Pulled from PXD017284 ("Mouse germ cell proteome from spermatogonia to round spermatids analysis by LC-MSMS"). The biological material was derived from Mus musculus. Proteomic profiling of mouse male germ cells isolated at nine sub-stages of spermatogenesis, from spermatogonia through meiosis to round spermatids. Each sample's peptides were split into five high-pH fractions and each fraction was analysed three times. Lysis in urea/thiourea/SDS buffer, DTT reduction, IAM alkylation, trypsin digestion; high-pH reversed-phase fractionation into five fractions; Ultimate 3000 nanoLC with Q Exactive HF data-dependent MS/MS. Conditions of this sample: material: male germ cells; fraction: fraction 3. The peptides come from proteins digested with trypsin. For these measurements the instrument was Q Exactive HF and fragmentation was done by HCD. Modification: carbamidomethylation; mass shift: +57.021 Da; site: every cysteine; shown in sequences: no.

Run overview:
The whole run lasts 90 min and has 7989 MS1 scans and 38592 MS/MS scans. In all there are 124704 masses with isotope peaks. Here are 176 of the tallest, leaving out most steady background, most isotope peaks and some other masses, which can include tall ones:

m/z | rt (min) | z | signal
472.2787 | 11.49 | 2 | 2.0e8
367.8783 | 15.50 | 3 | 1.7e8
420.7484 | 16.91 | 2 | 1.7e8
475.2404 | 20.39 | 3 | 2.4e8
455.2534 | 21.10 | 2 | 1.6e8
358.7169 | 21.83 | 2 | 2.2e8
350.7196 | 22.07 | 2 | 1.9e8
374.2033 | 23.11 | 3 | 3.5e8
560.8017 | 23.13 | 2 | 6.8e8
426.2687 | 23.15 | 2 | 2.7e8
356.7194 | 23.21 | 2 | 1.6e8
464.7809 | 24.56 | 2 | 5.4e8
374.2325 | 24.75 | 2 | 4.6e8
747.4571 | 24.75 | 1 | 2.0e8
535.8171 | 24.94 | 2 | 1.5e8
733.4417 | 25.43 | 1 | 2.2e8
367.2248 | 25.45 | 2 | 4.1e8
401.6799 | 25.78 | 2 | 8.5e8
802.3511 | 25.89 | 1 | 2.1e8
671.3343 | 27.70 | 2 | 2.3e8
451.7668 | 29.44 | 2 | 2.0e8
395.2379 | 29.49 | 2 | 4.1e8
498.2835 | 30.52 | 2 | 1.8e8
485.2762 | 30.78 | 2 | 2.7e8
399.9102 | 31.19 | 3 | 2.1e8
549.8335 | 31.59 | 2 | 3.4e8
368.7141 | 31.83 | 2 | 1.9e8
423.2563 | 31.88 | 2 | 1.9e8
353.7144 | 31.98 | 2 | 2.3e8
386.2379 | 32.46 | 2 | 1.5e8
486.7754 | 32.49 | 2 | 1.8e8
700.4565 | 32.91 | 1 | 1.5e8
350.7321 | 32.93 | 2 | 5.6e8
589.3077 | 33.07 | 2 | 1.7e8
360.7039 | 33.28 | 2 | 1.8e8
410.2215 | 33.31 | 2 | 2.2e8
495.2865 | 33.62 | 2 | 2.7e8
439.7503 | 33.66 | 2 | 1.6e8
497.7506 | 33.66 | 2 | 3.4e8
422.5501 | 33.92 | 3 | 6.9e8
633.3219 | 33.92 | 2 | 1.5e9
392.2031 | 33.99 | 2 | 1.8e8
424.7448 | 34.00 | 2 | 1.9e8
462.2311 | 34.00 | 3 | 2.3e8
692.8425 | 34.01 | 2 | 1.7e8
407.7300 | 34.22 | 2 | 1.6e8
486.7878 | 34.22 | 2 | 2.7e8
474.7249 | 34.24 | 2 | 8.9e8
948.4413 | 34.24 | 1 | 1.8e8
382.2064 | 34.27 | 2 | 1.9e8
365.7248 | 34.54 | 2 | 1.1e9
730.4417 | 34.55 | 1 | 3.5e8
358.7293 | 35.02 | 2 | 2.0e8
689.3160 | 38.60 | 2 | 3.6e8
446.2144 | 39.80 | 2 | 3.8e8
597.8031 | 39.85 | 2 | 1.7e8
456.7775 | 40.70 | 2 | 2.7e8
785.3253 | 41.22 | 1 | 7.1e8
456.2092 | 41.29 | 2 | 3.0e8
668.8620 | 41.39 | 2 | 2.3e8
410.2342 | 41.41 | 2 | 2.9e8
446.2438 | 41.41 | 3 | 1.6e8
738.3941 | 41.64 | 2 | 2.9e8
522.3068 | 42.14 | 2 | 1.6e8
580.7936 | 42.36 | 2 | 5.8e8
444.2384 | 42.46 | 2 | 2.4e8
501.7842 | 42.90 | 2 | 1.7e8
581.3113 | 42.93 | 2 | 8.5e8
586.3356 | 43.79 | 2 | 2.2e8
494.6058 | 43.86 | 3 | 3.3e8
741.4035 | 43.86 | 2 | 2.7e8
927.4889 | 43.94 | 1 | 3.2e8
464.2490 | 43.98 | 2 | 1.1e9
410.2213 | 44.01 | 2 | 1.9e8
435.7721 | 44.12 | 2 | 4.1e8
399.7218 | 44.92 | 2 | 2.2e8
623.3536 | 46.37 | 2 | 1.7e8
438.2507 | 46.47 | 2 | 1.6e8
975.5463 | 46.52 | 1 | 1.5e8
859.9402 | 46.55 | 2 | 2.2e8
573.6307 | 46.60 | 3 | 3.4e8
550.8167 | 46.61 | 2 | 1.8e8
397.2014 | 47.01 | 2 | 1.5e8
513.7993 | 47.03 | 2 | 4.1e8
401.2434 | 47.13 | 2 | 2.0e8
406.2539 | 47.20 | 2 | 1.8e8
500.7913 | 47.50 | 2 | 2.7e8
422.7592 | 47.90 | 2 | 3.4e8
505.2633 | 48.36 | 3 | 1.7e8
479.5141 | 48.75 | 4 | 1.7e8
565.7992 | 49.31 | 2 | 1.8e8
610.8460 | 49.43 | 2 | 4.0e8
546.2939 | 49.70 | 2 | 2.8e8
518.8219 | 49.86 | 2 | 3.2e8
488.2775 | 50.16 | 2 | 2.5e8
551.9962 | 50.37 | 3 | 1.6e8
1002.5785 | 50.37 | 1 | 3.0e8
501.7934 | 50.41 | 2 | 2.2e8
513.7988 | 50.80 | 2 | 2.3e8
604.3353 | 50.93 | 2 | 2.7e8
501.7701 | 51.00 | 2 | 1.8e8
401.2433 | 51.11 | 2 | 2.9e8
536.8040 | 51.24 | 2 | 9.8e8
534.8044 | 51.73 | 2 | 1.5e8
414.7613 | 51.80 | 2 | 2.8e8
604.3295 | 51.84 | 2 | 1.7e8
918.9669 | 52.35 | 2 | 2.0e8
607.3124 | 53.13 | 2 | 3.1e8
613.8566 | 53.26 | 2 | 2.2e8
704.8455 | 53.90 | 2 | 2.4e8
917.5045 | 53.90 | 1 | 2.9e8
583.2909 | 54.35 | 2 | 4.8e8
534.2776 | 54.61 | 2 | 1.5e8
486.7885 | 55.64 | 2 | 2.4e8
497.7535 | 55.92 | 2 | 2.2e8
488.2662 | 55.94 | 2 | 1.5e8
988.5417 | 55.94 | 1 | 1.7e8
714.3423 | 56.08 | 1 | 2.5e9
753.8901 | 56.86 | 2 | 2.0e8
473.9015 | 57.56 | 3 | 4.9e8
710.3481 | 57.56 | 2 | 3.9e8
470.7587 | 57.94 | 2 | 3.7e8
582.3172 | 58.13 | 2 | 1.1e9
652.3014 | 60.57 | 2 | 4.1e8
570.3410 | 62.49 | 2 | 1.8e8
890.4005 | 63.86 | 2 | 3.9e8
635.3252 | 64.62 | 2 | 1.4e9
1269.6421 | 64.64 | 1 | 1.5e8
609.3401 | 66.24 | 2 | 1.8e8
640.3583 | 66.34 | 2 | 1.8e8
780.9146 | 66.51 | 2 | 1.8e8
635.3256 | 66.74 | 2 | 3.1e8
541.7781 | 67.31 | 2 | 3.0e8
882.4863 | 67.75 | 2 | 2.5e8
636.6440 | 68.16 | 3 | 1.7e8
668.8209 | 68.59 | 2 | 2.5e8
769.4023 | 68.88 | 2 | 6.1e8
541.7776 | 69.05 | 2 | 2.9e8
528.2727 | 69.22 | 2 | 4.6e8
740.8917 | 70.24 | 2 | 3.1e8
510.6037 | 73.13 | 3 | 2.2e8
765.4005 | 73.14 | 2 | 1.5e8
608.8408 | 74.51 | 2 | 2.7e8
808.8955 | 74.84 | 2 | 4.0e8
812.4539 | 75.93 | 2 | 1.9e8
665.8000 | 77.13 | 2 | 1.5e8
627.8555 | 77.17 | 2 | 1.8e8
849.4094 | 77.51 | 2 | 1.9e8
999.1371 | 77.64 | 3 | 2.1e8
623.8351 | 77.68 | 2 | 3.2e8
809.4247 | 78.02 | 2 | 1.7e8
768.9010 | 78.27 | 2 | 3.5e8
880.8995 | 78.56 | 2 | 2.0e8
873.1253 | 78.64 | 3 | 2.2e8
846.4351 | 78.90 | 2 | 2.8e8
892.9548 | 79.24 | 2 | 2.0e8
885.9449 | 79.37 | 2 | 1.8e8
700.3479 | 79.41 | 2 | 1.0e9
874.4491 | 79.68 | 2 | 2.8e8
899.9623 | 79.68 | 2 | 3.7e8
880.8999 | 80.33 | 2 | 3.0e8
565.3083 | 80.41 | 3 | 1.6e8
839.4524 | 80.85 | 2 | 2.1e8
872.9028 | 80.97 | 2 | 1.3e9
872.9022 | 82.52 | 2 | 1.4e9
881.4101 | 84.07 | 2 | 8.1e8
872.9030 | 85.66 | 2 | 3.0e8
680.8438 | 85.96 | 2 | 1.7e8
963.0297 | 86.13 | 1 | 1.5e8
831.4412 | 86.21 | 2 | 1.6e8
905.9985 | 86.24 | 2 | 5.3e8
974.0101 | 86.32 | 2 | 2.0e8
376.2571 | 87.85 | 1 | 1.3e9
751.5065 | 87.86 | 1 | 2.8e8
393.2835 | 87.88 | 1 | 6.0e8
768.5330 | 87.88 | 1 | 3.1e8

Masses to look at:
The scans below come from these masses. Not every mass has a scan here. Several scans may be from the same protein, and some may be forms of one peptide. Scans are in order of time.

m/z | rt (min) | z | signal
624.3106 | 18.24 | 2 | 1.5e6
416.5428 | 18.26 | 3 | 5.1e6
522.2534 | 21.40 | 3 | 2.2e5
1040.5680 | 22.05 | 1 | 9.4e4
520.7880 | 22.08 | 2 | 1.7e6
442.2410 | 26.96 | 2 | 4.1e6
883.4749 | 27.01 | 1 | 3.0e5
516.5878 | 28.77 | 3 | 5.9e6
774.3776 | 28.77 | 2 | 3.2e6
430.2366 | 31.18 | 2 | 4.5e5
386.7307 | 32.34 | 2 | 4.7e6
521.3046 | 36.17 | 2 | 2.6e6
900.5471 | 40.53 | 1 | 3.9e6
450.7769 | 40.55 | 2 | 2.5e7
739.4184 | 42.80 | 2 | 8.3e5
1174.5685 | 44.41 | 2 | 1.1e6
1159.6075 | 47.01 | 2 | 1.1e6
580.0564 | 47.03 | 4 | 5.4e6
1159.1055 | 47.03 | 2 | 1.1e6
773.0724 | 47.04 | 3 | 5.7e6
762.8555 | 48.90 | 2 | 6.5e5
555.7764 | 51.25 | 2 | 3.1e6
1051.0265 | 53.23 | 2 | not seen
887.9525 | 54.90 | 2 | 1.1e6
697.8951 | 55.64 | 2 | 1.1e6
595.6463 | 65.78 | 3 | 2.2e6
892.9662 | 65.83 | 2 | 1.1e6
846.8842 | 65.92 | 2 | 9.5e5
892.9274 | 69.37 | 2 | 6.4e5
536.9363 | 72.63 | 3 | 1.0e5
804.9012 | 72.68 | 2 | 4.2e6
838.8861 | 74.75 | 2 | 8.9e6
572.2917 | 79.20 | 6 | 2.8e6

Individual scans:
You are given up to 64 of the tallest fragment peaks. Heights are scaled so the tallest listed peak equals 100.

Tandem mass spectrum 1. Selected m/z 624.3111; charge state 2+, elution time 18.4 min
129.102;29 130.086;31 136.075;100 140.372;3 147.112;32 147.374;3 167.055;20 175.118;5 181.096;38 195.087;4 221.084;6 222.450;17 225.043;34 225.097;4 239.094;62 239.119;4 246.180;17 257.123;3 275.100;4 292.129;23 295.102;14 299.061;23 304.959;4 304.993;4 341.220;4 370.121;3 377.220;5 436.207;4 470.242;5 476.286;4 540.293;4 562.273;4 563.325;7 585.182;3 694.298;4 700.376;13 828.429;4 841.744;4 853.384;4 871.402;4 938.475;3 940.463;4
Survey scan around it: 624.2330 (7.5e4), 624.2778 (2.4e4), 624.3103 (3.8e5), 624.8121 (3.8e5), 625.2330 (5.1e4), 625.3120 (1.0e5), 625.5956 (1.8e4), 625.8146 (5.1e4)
Fragment assignments: {"147.112": "y1 +K", "246.180": "y2 +V", "377.220": "y3 +M", "476.286": "y4 +V", "563.325": "y5 +S", "700.376": "y6 +H", "828.429": "y7 +Q", "292.129": "b2 +YQ", "871.402": "b7", "436.207": "b7(2+)", "129.102": "y1-H2O", "130.086": "y1-NH3", "938.475": "y8-H2O", "470.242": "y8-NH3(2+)", "275.100": "b2-NH3", "853.384": "b7-H2O", "225.097": "int(HS)", "257.123": "int(QQ)", "136.075": "imm Y"}
Best candidate: YQQQHSVMVK (prob. 99%)
From: Peroxisomal biogenesis factor 19 (Pex19, Q8VCI5)

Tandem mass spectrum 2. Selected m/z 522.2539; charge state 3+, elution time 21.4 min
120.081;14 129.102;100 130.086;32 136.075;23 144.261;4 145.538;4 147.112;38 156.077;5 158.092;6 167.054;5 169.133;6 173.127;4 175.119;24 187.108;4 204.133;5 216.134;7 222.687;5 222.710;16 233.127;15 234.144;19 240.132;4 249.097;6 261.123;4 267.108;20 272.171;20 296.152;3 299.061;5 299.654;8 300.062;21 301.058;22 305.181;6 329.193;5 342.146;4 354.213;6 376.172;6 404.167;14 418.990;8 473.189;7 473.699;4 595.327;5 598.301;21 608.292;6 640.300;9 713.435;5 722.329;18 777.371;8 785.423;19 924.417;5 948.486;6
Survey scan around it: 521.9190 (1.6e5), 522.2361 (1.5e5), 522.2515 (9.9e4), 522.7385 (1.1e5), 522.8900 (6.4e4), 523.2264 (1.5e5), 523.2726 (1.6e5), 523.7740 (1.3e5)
Fragment assignments: {"147.112": "y1 +K", "234.144": "y2 +S", "305.181": "y3 +A", "608.292": "y6 +SSE", "722.329": "y7 +N", "354.213": "b3 +KQP", "598.301": "b5 +PM[Oxidation]", "299.654": "b5(2+)", "129.102": "y1-H2O", "130.086": "y1-NH3", "216.134": "y2-H2O", "240.132": "b2-NH3", "120.081": "b2-H2O(2+)", "342.146": "int(PPM[Oxidation])", "473.189": "int(PPM[Oxidation]M)"}
Best candidate: KQPPM[Oxidation]MLNSSEASK with an M+1 precursor (prob. 95%)
From: Kinesin-like protein KIF11 (Kif11, Q6P9P6)

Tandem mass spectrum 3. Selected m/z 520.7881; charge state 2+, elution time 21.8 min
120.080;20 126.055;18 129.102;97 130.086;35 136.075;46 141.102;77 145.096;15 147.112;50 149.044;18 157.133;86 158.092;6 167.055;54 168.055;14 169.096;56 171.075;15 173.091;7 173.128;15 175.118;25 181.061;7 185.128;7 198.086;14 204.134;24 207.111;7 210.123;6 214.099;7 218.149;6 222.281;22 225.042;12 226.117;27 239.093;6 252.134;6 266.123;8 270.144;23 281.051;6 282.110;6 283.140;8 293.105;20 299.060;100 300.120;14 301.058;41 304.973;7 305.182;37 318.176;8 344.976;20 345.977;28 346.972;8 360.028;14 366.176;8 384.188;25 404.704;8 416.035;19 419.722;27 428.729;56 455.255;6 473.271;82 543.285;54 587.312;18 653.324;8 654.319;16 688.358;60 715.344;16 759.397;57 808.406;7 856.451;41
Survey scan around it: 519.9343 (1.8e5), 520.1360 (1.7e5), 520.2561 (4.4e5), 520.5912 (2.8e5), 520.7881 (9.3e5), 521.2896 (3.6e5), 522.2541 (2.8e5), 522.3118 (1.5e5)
Fragment assignments: {"147.112": "y1 +K", "204.134": "y2 +G", "305.182": "y3 +T", "473.271": "y5 +PA", "587.312": "y6 +N", "688.358": "y7 +T", "759.397": "y8 +A", "856.451": "y9 +P", "428.729": "y9(2+)", "185.128": "b2 +AI", "129.102": "y1-H2O", "130.086": "y1-NH3", "455.255": "y5-H2O", "419.722": "y9-H2O(2+)", "157.133": "a2", "252.134": "int(PAT-H2O)", "270.144": "int(PAT)", "283.140": "int(NPA)", "384.188": "int(PATN)"}
Best candidate: AIPATNPATGK (prob. 99%)
From: Chromobox protein homolog 2 (Cbx2, P30658)

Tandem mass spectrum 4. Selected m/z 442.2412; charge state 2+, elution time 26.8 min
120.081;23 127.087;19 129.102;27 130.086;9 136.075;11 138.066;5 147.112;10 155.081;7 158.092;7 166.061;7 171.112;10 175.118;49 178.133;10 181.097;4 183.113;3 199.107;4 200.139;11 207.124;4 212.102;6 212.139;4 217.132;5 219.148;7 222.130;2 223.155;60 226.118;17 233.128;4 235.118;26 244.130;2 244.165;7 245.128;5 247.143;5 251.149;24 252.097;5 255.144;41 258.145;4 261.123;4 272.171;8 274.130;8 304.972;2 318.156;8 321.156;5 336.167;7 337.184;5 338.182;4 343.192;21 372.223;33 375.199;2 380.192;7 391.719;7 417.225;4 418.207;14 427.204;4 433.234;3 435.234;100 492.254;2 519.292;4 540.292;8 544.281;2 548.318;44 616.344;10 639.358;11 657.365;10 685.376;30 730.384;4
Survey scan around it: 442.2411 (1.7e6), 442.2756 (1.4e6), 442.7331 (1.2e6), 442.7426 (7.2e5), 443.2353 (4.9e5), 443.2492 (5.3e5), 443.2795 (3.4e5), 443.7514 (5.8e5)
Fragment assignments: {"175.118": "y1 +R", "338.182": "y2 +Y", "435.234": "y3 +P", "548.318": "y4 +I", "685.376": "y5 +H", "343.192": "y5(2+)", "391.719": "y6(2+) +P", "199.107": "b2 +TP", "336.167": "b3 +H", "158.092": "y1-NH3", "321.156": "y2-NH3", "417.225": "y3-H2O", "418.207": "y3-NH3", "181.097": "b2-H2O", "318.156": "b3-H2O", "171.112": "a2", "433.234": "p-H2O(2+)", "207.124": "int(PH-CO)", "223.155": "int(HI-CO)", "233.128": "int(PY-CO)", "235.118": "int(PH)", "251.149": "int(HI)", "261.123": "int(PY)", "136.075": "imm Y"}
Best candidate: TPHIPYR (prob. 99%)
From: Kinesin-like protein KIF11 (Kif11, Q6P9P6)

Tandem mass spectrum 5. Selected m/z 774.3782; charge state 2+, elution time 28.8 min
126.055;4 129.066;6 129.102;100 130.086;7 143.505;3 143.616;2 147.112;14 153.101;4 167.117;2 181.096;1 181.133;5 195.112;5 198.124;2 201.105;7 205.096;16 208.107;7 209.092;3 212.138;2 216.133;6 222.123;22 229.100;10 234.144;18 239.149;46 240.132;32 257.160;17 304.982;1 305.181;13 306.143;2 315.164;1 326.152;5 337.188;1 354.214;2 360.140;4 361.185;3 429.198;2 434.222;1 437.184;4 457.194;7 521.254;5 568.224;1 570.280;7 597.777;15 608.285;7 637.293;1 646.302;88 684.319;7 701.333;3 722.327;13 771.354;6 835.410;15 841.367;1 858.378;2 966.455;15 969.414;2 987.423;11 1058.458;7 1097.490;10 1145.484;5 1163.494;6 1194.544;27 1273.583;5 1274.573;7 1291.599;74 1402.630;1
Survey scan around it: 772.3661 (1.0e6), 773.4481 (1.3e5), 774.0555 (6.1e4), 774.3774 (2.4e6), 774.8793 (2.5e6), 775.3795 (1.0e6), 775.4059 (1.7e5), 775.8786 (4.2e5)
Fragment assignments: {"147.112": "y1 +K", "234.144": "y2 +S", "305.181": "y3 +A", "434.222": "y4 +E", "521.254": "y5 +S", "608.285": "y6 +S", "722.327": "y7 +N", "835.410": "y8 +L", "966.455": "y9 +M", "1097.490": "y10 +M", "1194.544": "y11 +P", "597.777": "y11(2+)", "1291.599": "y12 +P", "646.302": "y12(2+)", "257.160": "b2 +KQ", "354.214": "b3 +P", "701.333": "b13(2+)", "129.102": "y1-H2O", "130.086": "y1-NH3", "216.133": "y2-H2O", "1273.583": "y12-H2O", "1274.573": "y12-NH3", "637.293": "y12-H2O(2+)", "1402.630": "y13-NH3", "239.149": "b2-H2O", "240.132": "b2-NH3", "337.188": "b3-NH3", "167.117": "int(PP-CO)", "195.112": "int(PP)", "201.105": "int(PM-CO)", "229.100": "int(PM)", "315.164": "int(LNS)", "326.152": "int(PPM)", "360.140": "int(PMM)", "457.194": "int(PPMM)", "570.280": "int(PPMML)", "684.319": "int(PPMMLN)"}
Best candidate: KQPPMMLNSSEASK (prob. 99%)
From: Kinesin-like protein KIF11 (Kif11, Q6P9P6)

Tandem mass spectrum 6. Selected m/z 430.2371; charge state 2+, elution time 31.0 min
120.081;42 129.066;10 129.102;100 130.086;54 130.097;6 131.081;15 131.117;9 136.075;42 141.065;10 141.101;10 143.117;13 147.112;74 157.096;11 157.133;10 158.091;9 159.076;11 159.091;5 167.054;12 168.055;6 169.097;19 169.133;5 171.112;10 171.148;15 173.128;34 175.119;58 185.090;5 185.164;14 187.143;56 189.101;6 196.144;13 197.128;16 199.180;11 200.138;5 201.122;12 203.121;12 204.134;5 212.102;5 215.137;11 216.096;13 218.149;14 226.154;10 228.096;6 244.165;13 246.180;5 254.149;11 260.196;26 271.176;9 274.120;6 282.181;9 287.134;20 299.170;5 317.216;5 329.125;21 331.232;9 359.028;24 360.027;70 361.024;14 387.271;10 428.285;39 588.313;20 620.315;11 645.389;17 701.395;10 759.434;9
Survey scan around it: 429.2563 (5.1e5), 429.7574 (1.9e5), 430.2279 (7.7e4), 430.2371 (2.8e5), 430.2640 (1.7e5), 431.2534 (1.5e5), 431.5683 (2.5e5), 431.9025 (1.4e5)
Fragment assignments: {"147.112": "y1 +K", "260.196": "y2 +L", "331.232": "y3 +A", "428.285": "y4 +P", "588.313": "y5 +C", "701.395": "y6 +L", "159.076": "b2 +GT", "129.102": "y1-H2O", "130.086": "y1-NH3", "141.065": "b2-H2O", "254.149": "b3-H2O", "131.081": "a2", "244.165": "a3", "282.181": "int(PAL)", "329.125": "int(CPA)"}
Best candidate: GTLCPALK (prob. 99%)
From: Small G protein signaling modulator 3 (Sgsm3, Q8VCZ6)

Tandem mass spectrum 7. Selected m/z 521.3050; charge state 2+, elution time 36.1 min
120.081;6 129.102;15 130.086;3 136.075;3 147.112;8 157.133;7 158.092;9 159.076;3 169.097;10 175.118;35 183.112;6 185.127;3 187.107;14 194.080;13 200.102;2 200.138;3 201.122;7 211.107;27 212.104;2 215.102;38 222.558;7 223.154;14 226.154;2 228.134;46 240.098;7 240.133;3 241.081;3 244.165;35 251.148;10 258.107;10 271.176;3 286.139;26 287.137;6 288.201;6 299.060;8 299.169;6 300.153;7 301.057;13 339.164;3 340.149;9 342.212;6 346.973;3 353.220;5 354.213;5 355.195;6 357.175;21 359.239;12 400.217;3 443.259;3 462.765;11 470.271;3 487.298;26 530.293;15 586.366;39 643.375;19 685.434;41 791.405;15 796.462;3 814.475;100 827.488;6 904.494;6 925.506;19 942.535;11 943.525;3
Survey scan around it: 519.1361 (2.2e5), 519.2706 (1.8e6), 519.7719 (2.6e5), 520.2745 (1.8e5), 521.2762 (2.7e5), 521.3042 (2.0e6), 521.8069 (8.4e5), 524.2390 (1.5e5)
Fragment assignments: {"175.118": "y1 +R", "288.201": "y2 +L", "359.239": "y3 +A", "487.298": "y4 +Q", "586.366": "y5 +V", "685.434": "y6 +V", "814.475": "y7 +E", "942.535": "y8 +Q", "228.134": "b2 +VQ", "357.175": "b3 +E", "158.092": "y1-NH3", "271.176": "y2-NH3", "342.212": "y3-NH3", "470.271": "y4-NH3", "796.462": "y7-H2O", "925.506": "y8-NH3", "462.765": "y8-H2O(2+)", "211.107": "b2-NH3", "339.164": "b3-H2O", "340.149": "b3-NH3", "200.138": "a2", "157.133": "int(AL-CO)", "185.127": "int(AL)", "200.102": "int(QA)", "240.098": "int(QE-H2O)", "258.107": "int(QE)", "299.169": "int(VQA)"}
Best candidate: VQEVVQALR (prob. 99%)
From: Valine--tRNA ligase, mitochondrial (Vars2, Q3U2A8)

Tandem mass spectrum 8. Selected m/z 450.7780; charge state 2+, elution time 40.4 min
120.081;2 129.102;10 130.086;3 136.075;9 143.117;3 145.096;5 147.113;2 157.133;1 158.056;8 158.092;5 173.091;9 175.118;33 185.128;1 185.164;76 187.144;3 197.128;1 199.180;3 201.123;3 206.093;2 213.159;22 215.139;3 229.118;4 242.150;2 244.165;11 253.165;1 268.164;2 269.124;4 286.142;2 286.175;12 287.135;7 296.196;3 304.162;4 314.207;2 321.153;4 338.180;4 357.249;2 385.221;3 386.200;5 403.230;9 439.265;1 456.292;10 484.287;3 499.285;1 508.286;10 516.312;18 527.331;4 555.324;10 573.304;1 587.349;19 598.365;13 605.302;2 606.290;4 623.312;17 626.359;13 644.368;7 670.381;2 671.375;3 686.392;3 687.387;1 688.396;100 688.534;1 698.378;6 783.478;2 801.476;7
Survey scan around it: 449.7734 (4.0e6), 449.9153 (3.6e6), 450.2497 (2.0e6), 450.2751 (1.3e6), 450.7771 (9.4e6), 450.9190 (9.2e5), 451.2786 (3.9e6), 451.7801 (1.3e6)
Fragment assignments: {"175.118": "y1 +R", "304.162": "y2 +E", "403.230": "y3 +V", "516.312": "y4 +L", "587.349": "y5 +A", "688.396": "y6 +T", "801.476": "y7 +I", "213.159": "b2 +VI", "314.207": "b3 +T", "158.092": "y1-NH3", "287.135": "y2-NH3", "385.221": "y3-H2O", "386.200": "y3-NH3", "499.285": "y4-NH3", "670.381": "y6-H2O", "671.375": "y6-NH3", "296.196": "b3-H2O", "185.164": "a2", "145.096": "int(TA-CO)", "157.133": "int(AL-CO)", "173.091": "int(TA)", "185.128": "int(AL)", "187.144": "int(IT-CO)", "197.128": "int(IT-H2O)", "201.123": "int(VE-CO)", "215.139": "int(IT)", "229.118": "int(VE)", "268.164": "int(ITA-H2O)", "286.175": "int(ITA)"}
Best candidate: VITALVER (prob. 99%)
From: Kinesin-like protein KIF11 (Kif11, Q6P9P6)

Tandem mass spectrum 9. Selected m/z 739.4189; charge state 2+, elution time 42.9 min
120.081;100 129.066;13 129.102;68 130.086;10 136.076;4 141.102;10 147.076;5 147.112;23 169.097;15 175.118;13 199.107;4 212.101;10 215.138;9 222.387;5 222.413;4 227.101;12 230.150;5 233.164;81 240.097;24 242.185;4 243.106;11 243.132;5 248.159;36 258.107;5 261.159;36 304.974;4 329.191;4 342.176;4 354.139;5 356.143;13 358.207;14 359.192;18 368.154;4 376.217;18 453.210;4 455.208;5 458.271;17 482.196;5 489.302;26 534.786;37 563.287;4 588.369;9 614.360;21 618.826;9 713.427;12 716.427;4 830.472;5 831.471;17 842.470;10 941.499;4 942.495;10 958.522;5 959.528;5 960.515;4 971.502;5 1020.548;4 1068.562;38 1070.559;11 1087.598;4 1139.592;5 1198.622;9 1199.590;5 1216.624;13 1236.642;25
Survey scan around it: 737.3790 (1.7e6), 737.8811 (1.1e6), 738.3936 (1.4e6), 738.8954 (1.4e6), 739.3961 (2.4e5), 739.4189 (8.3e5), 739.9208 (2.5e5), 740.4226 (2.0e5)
Fragment assignments: {"175.118": "y1 +R", "458.271": "y4 +PVS", "614.360": "y6 +GV", "713.427": "y7 +V", "842.470": "y8 +E", "971.502": "y9 +E", "1068.562": "y10 +P", "534.786": "y10(2+)", "1139.592": "y11 +A", "1236.642": "y12 +P", "618.826": "y12(2+)", "242.185": "b2 +KL", "356.143": "int(PEE)", "455.208": "int(PEEV)"}
Best candidate: KLPAPEEVGVPVSR (prob. 99%)
From: Ubiquitin carboxyl-terminal hydrolase 36 (Usp36, B1AQJ2)
Further peaks fit a co-eluting peptide: FLEQQNQVLQTK (2+), giving y1 147.112, y2 248.159, b2 261.159, y3 376.217, y4 489.302, y5 588.369, y6 716.427, y7 830.472, y8 958.522

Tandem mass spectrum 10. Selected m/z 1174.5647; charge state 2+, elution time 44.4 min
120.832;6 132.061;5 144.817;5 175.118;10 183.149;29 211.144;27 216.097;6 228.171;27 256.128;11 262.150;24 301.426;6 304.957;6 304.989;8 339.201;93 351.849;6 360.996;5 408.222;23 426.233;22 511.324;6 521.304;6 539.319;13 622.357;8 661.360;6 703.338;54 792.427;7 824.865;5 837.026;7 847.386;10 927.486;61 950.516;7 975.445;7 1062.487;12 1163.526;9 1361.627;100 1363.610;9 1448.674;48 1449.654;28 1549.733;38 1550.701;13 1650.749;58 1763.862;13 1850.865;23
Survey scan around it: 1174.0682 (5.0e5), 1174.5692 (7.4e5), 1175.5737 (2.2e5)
Fragment assignments: {"175.118": "y1 +R", "262.150": "y2 +S", "703.338": "y7", "847.386": "y9 +GS", "975.445": "y10 +Q", "1062.487": "y11 +S", "1163.526": "y12 +T", "1361.627": "y14 +PT", "1448.674": "y15 +S", "1650.749": "y17 +TT", "1763.862": "y18 +L", "1850.865": "y19 +S", "256.128": "b3 +SAP", "183.149": "int(PL-CO)", "211.144": "int(PL)", "216.097": "int(QS)", "339.201": "int(PLQ)", "426.233": "int(PLQS)", "539.319": "int(PLQSL)"}
Best candidate: SAPLQSLTTSPTTSQGSPGTGESR with an M+1 precursor (prob. 98%)
From: Ubiquitin carboxyl-terminal hydrolase 36 (Usp36, B1AQJ2)

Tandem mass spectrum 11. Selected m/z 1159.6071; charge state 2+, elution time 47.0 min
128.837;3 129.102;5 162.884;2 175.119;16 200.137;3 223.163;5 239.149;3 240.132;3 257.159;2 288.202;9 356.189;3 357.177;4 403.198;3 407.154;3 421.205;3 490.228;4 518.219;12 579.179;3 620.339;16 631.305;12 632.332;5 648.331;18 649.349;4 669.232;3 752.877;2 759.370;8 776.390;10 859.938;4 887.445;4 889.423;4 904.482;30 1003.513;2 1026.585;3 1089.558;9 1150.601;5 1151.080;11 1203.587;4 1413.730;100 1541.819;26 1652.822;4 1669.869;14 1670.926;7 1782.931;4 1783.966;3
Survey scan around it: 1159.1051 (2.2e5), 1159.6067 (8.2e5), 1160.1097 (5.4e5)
Fragment assignments: {"175.119": "y1 +R", "288.202": "y2 +L", "632.332": "y5 +NTE", "889.423": "y7 +QE", "1089.558": "y9 +SI", "1203.587": "y10 +N", "1413.730": "y12 +PL", "1541.819": "y13 +K", "1669.869": "y14 +Q", "421.205": "b3 +KYE", "648.331": "b5 +NI", "776.390": "b6 +Q", "904.482": "b7 +K", "403.198": "b3-H2O", "518.219": "b4-NH3", "631.305": "b5-NH3", "759.370": "b6-NH3", "649.349": "b11-H2O(2+)", "620.339": "a5", "1150.601": "p-NH3(2+)", "257.159": "int(QK)", "356.189": "int(NIQ)", "357.177": "int(ENI)", "407.154": "int(YEN)"}
Best candidate: KYENIQKPLNSIQENTELR with an M+1 precursor (prob. 99%)
From: Kinesin-like protein KIF11 (Kif11, Q6P9P6)

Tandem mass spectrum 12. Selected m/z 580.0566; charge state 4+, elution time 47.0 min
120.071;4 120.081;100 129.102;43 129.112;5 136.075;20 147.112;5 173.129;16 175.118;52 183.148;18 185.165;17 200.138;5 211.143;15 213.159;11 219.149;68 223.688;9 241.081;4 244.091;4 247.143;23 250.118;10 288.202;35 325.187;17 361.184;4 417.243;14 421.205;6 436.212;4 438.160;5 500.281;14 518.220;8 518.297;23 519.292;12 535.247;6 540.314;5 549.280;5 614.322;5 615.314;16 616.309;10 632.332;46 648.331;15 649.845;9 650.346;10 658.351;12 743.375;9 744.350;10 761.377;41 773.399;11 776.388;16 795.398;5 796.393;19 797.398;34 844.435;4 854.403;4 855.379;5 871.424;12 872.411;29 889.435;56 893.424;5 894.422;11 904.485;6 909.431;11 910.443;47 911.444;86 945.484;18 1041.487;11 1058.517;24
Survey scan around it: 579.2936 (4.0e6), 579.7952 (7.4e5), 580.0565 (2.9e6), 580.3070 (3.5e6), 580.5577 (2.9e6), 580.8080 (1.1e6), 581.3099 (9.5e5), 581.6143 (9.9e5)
Fragment assignments: {"175.118": "y1 +R", "288.202": "y2 +L", "417.243": "y3 +E", "518.297": "y4 +T", "632.332": "y5 +N", "761.377": "y6 +E", "889.435": "y7 +Q", "421.205": "b3 +KYE", "535.247": "b4 +N", "648.331": "b5 +I", "776.388": "b6 +Q", "904.485": "b7 +K", "658.351": "b11(2+)", "500.281": "y4-H2O", "614.322": "y5-H2O", "615.314": "y5-NH3", "744.350": "y6-NH3", "871.424": "y7-H2O", "872.411": "y7-NH3", "436.212": "y7-H2O(2+)", "518.220": "b4-NH3", "649.845": "b11-NH3(2+)", "325.187": "int(PLN)", "129.112": "imm R", "136.075": "imm Y", "650.346": "b11-NH3(2+)+i"}
Best candidate: KYENIQKPLNSIQENTELR (prob. 99%)
From: Kinesin-like protein KIF11 (Kif11, Q6P9P6)

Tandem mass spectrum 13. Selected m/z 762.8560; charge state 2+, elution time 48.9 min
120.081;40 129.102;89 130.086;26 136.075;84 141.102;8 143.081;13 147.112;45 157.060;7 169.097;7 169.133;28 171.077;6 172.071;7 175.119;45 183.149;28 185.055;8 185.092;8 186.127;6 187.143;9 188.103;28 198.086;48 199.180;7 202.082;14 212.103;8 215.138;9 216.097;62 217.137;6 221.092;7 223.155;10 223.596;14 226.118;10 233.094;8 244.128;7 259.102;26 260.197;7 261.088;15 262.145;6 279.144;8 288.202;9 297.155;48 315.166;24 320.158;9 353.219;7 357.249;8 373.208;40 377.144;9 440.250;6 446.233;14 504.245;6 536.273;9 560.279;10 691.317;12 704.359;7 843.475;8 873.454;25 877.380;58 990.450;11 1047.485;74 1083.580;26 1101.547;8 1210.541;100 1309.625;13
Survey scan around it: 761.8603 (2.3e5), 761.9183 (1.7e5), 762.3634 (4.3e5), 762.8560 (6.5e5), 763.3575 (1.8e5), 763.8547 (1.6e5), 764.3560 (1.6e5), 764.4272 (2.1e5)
Fragment assignments: {"175.119": "y1 +R", "446.233": "y4 +PSS", "560.279": "y5 +N", "691.317": "y6 +M", "877.380": "y8 +DA", "990.450": "y9 +I", "1047.485": "y10 +G", "1210.541": "y11 +Y", "1309.625": "y12 +V", "216.097": "b2 +NT", "315.166": "b3 +V", "198.086": "b2-H2O", "297.155": "b3-H2O", "188.103": "a2", "185.092": "int(PS)", "212.103": "int(NP)", "221.092": "int(YG)", "320.158": "int(VYG)", "136.075": "imm Y"}
Best candidate: NTVYGIDAMNPSSR (prob. 99%)
From: Eukaryotic translation initiation factor 3 subunit J-A (Eif3j1, Q3UGC7) (or a close relative)

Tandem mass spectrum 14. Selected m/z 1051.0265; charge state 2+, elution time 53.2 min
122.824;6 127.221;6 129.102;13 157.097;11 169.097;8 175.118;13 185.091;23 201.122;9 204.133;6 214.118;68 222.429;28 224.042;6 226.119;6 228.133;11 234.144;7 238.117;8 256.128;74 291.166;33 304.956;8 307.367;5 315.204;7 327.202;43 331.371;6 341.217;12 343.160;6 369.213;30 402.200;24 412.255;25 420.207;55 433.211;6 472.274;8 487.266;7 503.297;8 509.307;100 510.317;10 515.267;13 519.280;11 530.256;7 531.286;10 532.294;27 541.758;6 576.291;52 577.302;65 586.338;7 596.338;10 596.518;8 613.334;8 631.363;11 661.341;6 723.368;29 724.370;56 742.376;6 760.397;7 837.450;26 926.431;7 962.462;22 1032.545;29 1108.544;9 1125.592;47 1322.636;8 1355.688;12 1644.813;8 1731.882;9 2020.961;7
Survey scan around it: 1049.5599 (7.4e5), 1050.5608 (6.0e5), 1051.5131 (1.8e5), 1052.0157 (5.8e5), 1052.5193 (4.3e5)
Fragment assignments: {"315.204": "y3 +PAK", "412.255": "y4 +P", "509.307": "y5 +P", "596.338": "y6 +S", "1125.592": "y11", "1355.688": "y13 +TE", "1644.813": "y16 +STT", "185.091": "b2 +SP", "256.128": "b3 +A", "369.213": "b4 +L", "129.102": "y1-H2O", "201.122": "y2-NH3", "238.117": "b3-H2O", "157.097": "a2", "228.133": "a3", "341.217": "a4", "433.211": "int(TSLM)"}
Best candidate: SPALSSTTTEPTSLMSPPPAK with an M+1 precursor (prob. 99%)
From: Ubiquitin carboxyl-terminal hydrolase 36 (Usp36, B1AQJ2)

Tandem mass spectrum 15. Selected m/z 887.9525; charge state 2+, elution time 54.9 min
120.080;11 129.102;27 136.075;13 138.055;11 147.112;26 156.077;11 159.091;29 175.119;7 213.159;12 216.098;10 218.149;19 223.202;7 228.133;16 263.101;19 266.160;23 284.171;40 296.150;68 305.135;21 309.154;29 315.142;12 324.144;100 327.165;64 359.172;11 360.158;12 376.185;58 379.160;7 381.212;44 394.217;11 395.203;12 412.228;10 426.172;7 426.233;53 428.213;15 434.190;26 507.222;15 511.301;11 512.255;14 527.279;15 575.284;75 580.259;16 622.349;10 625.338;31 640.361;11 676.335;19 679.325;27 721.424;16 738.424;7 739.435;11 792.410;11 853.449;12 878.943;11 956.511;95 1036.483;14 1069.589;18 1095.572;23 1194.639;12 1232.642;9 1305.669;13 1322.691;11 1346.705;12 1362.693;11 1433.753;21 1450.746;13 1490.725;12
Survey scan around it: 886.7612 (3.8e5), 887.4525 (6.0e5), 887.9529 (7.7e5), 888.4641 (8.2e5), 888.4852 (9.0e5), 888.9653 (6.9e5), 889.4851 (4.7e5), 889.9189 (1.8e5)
Fragment assignments: {"147.112": "y1 +K", "284.171": "y2 +H", "412.228": "y3 +Q", "511.301": "y4 +V", "625.338": "y5 +N", "738.424": "y6 +I", "853.449": "y7 +D", "1095.572": "y9 +LE", "1194.639": "y10 +V", "1322.691": "y11 +Q", "1450.746": "y12 +Q", "324.144": "b2 +HW", "580.259": "b4 +QQ", "679.325": "b5 +V", "792.410": "b6 +L", "1036.483": "b8 +ED", "575.284": "b9(2+) +I", "1362.693": "b11 +NV", "1490.725": "b12 +Q", "129.102": "y1-H2O", "266.160": "y2-H2O", "394.217": "y3-H2O", "395.203": "y3-NH3", "1305.669": "y11-NH3", "1433.753": "y12-NH3", "434.190": "b3-H2O", "296.150": "a2", "878.943": "p-NH3(2+)", "213.159": "int(VL)", "228.133": "int(QV)", "315.142": "int(WQ)", "159.091": "imm W"}
Best candidate: HWQQVLEDINVQHK with an M+1 precursor (prob. 99%)
From: Mediator of RNA polymerase II transcription subunit 28 (Med28, Q920D3)

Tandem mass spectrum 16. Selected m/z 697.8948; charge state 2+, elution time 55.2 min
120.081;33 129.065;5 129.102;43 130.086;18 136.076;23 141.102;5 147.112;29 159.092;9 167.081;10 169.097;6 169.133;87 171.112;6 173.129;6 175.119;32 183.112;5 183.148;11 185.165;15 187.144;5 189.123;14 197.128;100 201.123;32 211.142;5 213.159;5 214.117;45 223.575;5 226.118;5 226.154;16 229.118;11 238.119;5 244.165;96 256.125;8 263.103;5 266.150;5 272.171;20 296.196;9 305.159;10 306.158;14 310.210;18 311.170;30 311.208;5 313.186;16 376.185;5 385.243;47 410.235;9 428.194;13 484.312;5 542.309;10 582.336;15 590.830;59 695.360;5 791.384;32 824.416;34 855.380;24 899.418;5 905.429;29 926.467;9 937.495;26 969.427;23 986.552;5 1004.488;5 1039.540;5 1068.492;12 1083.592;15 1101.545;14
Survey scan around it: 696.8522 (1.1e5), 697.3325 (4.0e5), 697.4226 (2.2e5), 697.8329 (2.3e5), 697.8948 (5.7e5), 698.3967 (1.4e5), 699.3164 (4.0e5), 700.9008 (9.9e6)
Fragment assignments: {"147.112": "y1 +K", "244.165": "y2 +P", "986.552": "y10", "1083.592": "y11 +P", "542.309": "y11(2+)", "590.830": "y12(2+) +P", "129.102": "y1-H2O", "130.086": "y1-NH3", "226.154": "y2-H2O", "197.128": "b2-H2O", "187.144": "a2", "226.118": "int(PAG)", "266.150": "int(PPA)"}
Best candidate: LTPPAGISTAEIPK (prob. 90%)
From: PR domain zinc finger protein 2 (Prdm2, A2A7B5)

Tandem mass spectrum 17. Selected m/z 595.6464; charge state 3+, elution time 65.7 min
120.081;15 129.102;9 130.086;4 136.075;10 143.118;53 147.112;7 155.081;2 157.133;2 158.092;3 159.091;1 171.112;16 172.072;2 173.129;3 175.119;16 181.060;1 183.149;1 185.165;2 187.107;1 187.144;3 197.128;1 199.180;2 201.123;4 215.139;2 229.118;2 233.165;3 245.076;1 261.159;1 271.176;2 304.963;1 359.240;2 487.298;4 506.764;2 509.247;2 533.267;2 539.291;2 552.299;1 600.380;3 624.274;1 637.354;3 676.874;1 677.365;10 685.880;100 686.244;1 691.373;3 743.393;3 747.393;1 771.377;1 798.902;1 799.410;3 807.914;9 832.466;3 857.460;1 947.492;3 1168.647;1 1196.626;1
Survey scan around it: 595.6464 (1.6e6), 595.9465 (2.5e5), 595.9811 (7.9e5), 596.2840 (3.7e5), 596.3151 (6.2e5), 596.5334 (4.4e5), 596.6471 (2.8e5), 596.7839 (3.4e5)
Fragment assignments: {"175.119": "y1 +R", "359.240": "y3 +AL", "487.298": "y4 +Q", "600.380": "y5 +L", "832.466": "y7 +TM", "947.492": "y8 +D", "552.299": "y9(2+) +R", "637.354": "y11(2+) +GI", "685.880": "y12(2+) +P", "743.393": "y13(2+) +D", "807.914": "y14(2+) +E", "171.112": "b2 +AV", "158.092": "y1-NH3", "271.176": "y2-NH3", "676.874": "y12-H2O(2+)", "677.365": "y12-NH3(2+)", "798.902": "y14-H2O(2+)", "143.118": "a2", "155.081": "int(PG)", "201.123": "int(VE-CO)", "229.118": "int(VE)", "245.076": "int(ED)", "539.291": "int(PGIRD)"}
Best candidate: AVEDPGIRDTMLQALR (prob. 99%)
From: Stalled ribosome sensor GCN1 (Gcn1, E9PVA8)

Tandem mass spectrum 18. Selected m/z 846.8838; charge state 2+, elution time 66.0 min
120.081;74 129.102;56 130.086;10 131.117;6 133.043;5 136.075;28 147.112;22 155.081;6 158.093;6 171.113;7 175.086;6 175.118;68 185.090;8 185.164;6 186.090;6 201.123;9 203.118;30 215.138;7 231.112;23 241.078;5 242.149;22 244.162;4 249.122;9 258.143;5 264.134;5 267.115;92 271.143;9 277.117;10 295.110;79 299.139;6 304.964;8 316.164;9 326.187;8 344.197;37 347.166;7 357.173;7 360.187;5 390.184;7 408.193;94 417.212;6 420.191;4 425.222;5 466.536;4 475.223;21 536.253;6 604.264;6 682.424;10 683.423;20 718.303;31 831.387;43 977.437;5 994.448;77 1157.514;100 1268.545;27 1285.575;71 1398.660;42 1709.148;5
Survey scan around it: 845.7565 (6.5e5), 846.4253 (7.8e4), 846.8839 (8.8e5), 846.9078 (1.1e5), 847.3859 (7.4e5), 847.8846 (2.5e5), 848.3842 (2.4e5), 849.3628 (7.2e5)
Fragment assignments: {"175.118": "y1 +R", "347.166": "y3 +GD", "475.223": "y4 +Q", "604.264": "y5 +E", "718.303": "y6 +N", "831.387": "y7 +L", "994.448": "y8 +Y", "1157.514": "y9 +Y", "1285.575": "y10 +Q", "1398.660": "y11 +L", "295.110": "b2 +M[Oxidation]F", "408.193": "b3 +L", "536.253": "b4 +Q", "158.093": "y1-NH3", "977.437": "y8-NH3", "1268.545": "y10-NH3", "231.112": "b2-CH4SO", "344.197": "b3-CH4SO", "390.184": "b3-H2O", "267.115": "a2", "242.149": "int(LQ)", "357.173": "int(LNE)", "120.081": "imm F", "136.075": "imm Y"}
Best candidate: M[Oxidation]FLQYYLNEQGDR (prob. 99%)
From: H/ACA ribonucleoprotein complex subunit 3 (Nop10, Q9CQS2)

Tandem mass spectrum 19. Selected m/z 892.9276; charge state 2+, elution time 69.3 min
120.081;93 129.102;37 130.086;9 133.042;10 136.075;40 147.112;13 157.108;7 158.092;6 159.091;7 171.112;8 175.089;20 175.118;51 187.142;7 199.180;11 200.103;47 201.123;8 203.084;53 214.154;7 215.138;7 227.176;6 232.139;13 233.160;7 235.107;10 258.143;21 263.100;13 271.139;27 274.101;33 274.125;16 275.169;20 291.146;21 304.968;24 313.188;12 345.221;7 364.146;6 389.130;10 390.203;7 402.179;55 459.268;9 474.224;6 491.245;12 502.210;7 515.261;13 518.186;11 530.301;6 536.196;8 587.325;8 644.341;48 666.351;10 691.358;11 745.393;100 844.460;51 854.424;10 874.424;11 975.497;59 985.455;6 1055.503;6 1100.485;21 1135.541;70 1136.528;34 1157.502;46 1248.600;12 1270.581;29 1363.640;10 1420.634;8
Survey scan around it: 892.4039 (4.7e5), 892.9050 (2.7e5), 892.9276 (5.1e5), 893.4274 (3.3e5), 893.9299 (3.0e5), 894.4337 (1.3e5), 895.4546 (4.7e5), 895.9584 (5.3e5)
Fragment assignments: {"147.112": "y1 +K", "275.169": "y2 +Q", "390.203": "y3 +D", "491.245": "y4 +T", "691.358": "y6 +SL", "854.424": "y7 +Y", "985.455": "y8 +M", "1100.485": "y9 +N[Deamidated]", "1157.502": "y10 +G", "1270.581": "y11 +I", "203.084": "b2 +MA", "274.125": "b3 +A", "402.179": "b4 +Q", "515.261": "b5 +I", "129.102": "y1-H2O", "130.086": "y1-NH3", "258.143": "y2-NH3", "474.224": "y4-NH3", "175.089": "a2", "271.139": "int(AAQ)", "136.075": "imm Y"}
Best candidate: MAAQIIGN[Deamidated]MYSLTDQK (prob. 98%)
From: Stalled ribosome sensor GCN1 (Gcn1, E9PVA8)

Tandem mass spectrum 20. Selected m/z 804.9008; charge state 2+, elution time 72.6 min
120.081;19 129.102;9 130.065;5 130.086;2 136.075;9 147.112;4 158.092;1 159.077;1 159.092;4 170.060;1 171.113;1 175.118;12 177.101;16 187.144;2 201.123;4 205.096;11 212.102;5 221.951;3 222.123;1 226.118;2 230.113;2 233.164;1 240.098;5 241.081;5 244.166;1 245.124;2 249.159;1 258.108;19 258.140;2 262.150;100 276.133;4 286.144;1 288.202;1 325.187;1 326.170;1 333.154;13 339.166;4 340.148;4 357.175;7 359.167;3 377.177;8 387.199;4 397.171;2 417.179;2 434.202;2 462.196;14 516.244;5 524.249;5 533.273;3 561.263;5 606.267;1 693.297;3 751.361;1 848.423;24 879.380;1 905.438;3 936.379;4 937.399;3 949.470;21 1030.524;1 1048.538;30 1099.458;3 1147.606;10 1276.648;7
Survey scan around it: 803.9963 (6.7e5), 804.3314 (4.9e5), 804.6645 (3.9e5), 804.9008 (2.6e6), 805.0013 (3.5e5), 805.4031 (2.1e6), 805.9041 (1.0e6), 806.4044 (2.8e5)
Fragment assignments: {"175.118": "y1 +R", "262.150": "y2 +S", "377.177": "y3 +N[Deamidated]", "524.249": "y4 +F", "848.423": "y7 +PNI", "949.470": "y8 +T", "1048.538": "y9 +V", "1147.606": "y10 +V", "1276.648": "y11 +E", "205.096": "b2 +GF", "333.154": "b3 +Q", "462.196": "b4 +E", "561.263": "b5 +V", "158.092": "y1-NH3", "245.124": "y2-NH3", "359.167": "y3-H2O", "1030.524": "y9-H2O", "177.101": "a2", "434.202": "a4", "533.273": "a5", "201.123": "int(VT)", "212.102": "int(PN)", "230.113": "int(QE-CO)", "240.098": "int(QE-H2O)", "258.108": "int(QE)", "276.133": "int(FQ)", "325.187": "int(PNI)", "339.166": "int(QEV-H2O)", "357.175": "int(QEV)", "120.081": "imm F"}
Best candidate: GFQEVVTPNIFN[Deamidated]SR (prob. 99%)
From: Threonine--tRNA ligase 1, cytoplasmic (Tars1, Q9D0R2)

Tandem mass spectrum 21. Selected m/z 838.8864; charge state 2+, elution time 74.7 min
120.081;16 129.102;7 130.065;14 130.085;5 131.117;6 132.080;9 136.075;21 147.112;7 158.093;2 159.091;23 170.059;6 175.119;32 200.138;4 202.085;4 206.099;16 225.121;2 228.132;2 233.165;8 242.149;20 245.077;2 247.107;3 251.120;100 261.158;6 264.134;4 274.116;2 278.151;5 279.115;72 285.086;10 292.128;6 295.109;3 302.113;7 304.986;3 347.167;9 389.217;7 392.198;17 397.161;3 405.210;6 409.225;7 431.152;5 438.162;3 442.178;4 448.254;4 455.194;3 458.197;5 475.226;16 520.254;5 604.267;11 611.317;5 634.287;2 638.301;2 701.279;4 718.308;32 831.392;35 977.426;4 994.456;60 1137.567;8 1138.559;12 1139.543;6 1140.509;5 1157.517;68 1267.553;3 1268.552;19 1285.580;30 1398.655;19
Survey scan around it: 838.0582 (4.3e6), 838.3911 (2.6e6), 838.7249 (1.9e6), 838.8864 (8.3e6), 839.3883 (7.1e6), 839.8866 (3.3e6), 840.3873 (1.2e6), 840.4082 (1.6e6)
Compared with scan 18, this peptide measures about 15.99 Da lighter. Recurring here: that scan's y4, y5, y6, y7, y8, y9, y10 and y11. Moved by the same mass: that scan's b2 to 279.115, b3 to 392.198, b4 to 520.254.
Fragment assignments: {"175.119": "y1 +R", "347.167": "y3 +GD", "475.226": "y4 +Q", "604.267": "y5 +E", "718.308": "y6 +N", "831.392": "y7 +L", "994.456": "y8 +Y", "1157.517": "y9 +Y", "1285.580": "y10 +Q", "1398.655": "y11 +L", "279.115": "b2 +MF", "392.198": "b3 +L", "520.254": "b4 +Q", "158.093": "y1-NH3", "458.197": "y4-NH3", "701.279": "y6-NH3", "977.426": "y8-NH3", "1268.552": "y10-NH3", "634.287": "y10-H2O(2+)", "251.120": "a2", "200.138": "int(LN-CO)", "228.132": "int(LN)", "233.165": "int(FL-CO)", "242.149": "int(LQ)", "261.158": "int(FL)", "264.134": "int(QY-CO)", "292.128": "int(QY)", "389.217": "int(FLQ)", "405.210": "int(LQY)", "455.194": "int(QYY)", "120.081": "imm F", "136.075": "imm Y"}
Best candidate: MFLQYYLNEQGDR (prob. 99%)
From: H/ACA ribonucleoprotein complex subunit 3 (Nop10, Q9CQS2)

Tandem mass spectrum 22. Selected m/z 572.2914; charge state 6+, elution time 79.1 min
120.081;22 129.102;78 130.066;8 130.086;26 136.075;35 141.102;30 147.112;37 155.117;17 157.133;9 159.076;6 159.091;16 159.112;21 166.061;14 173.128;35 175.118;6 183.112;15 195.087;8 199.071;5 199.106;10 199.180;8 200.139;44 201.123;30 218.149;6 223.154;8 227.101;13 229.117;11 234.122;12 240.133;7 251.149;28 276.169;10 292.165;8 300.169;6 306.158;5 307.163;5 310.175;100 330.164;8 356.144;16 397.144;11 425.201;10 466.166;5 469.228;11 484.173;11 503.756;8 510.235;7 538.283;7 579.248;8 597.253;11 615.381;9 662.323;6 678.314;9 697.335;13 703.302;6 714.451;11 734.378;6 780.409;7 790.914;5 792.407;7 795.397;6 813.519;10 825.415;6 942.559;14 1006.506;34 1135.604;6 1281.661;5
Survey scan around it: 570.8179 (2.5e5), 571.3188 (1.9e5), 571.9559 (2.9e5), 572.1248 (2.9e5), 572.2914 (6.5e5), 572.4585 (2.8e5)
Fragment assignments: -
Best candidate: no reliable match

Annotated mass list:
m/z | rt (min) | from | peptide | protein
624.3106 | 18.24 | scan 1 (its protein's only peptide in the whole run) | YQQQHSVMVK | Pex19 (rests on one peptide)
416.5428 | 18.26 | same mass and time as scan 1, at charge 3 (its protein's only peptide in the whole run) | YQQQHSVMVK | Pex19 (rests on one peptide)
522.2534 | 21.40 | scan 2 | KQPPM[Oxidation]MLNSSEASK with an M+1 precursor | Kif11
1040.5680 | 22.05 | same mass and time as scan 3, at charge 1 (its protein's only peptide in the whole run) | AIPATNPATGK | Cbx2 (rests on one peptide)
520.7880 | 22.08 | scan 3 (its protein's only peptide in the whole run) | AIPATNPATGK | Cbx2 (rests on one peptide)
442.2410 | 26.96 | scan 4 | TPHIPYR | Kif11
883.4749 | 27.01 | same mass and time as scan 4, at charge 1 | TPHIPYR | Kif11
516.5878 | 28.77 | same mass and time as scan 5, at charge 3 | KQPPMMLNSSEASK | Kif11
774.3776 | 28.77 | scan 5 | KQPPMMLNSSEASK | Kif11
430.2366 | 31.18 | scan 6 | GTLCPALK | Sgsm3
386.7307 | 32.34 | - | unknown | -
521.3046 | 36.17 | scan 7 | VQEVVQALR | Vars2
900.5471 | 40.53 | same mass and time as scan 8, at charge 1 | VITALVER | Kif11
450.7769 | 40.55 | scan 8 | VITALVER | Kif11
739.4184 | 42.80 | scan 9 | KLPAPEEVGVPVSR | Usp36
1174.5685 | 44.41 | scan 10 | SAPLQSLTTSPTTSQGSPGTGESR with an M+1 precursor | Usp36
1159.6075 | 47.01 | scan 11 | KYENIQKPLNSIQENTELR with an M+1 precursor | Kif11
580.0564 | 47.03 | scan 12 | KYENIQKPLNSIQENTELR | Kif11
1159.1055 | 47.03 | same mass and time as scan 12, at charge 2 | KYENIQKPLNSIQENTELR | Kif11
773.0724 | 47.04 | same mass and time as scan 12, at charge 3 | KYENIQKPLNSIQENTELR | Kif11
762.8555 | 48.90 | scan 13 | NTVYGIDAMNPSSR | Eif3j1 (or a close relative)
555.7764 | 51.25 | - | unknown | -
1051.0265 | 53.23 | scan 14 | SPALSSTTTEPTSLMSPPPAK with an M+1 precursor | Usp36
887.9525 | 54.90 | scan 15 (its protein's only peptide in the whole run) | HWQQVLEDINVQHK with an M+1 precursor | Med28 (rests on one peptide)
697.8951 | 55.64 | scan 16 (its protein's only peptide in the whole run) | LTPPAGISTAEIPK | Prdm2 (rests on one peptide)
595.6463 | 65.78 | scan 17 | AVEDPGIRDTMLQALR | Gcn1
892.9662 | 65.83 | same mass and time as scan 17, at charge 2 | AVEDPGIRDTMLQALR | Gcn1
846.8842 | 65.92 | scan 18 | M[Oxidation]FLQYYLNEQGDR | Nop10
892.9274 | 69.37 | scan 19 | MAAQIIGN[Deamidated]MYSLTDQK | Gcn1
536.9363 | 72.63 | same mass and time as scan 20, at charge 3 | GFQEVVTPNIFN[Deamidated]SR | Tars1
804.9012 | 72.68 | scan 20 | GFQEVVTPNIFN[Deamidated]SR | Tars1
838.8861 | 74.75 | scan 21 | MFLQYYLNEQGDR | Nop10
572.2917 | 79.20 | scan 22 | unknown | -

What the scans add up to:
- Scans 2, 4, 5, 8, 11 and 12: 4 peptides of Kinesin-like protein KIF11 (Kif11, Q6P9P6). These scans cover residues 297-311, 738-756 and 953-966 of its 1052 residues.
- Scans 9, 10 and 14: 3 peptides of Ubiquitin carboxyl-terminal hydrolase 36 (Usp36, B1AQJ2). These scans cover residues 477-490, 538-561 and 663-683 of its 1098 residues.
- Scans 17 and 19: 2 peptides of Stalled ribosome sensor GCN1 (Gcn1, E9PVA8). These scans cover residues 1634-1649 and 2394-2409 of its 2671 residues.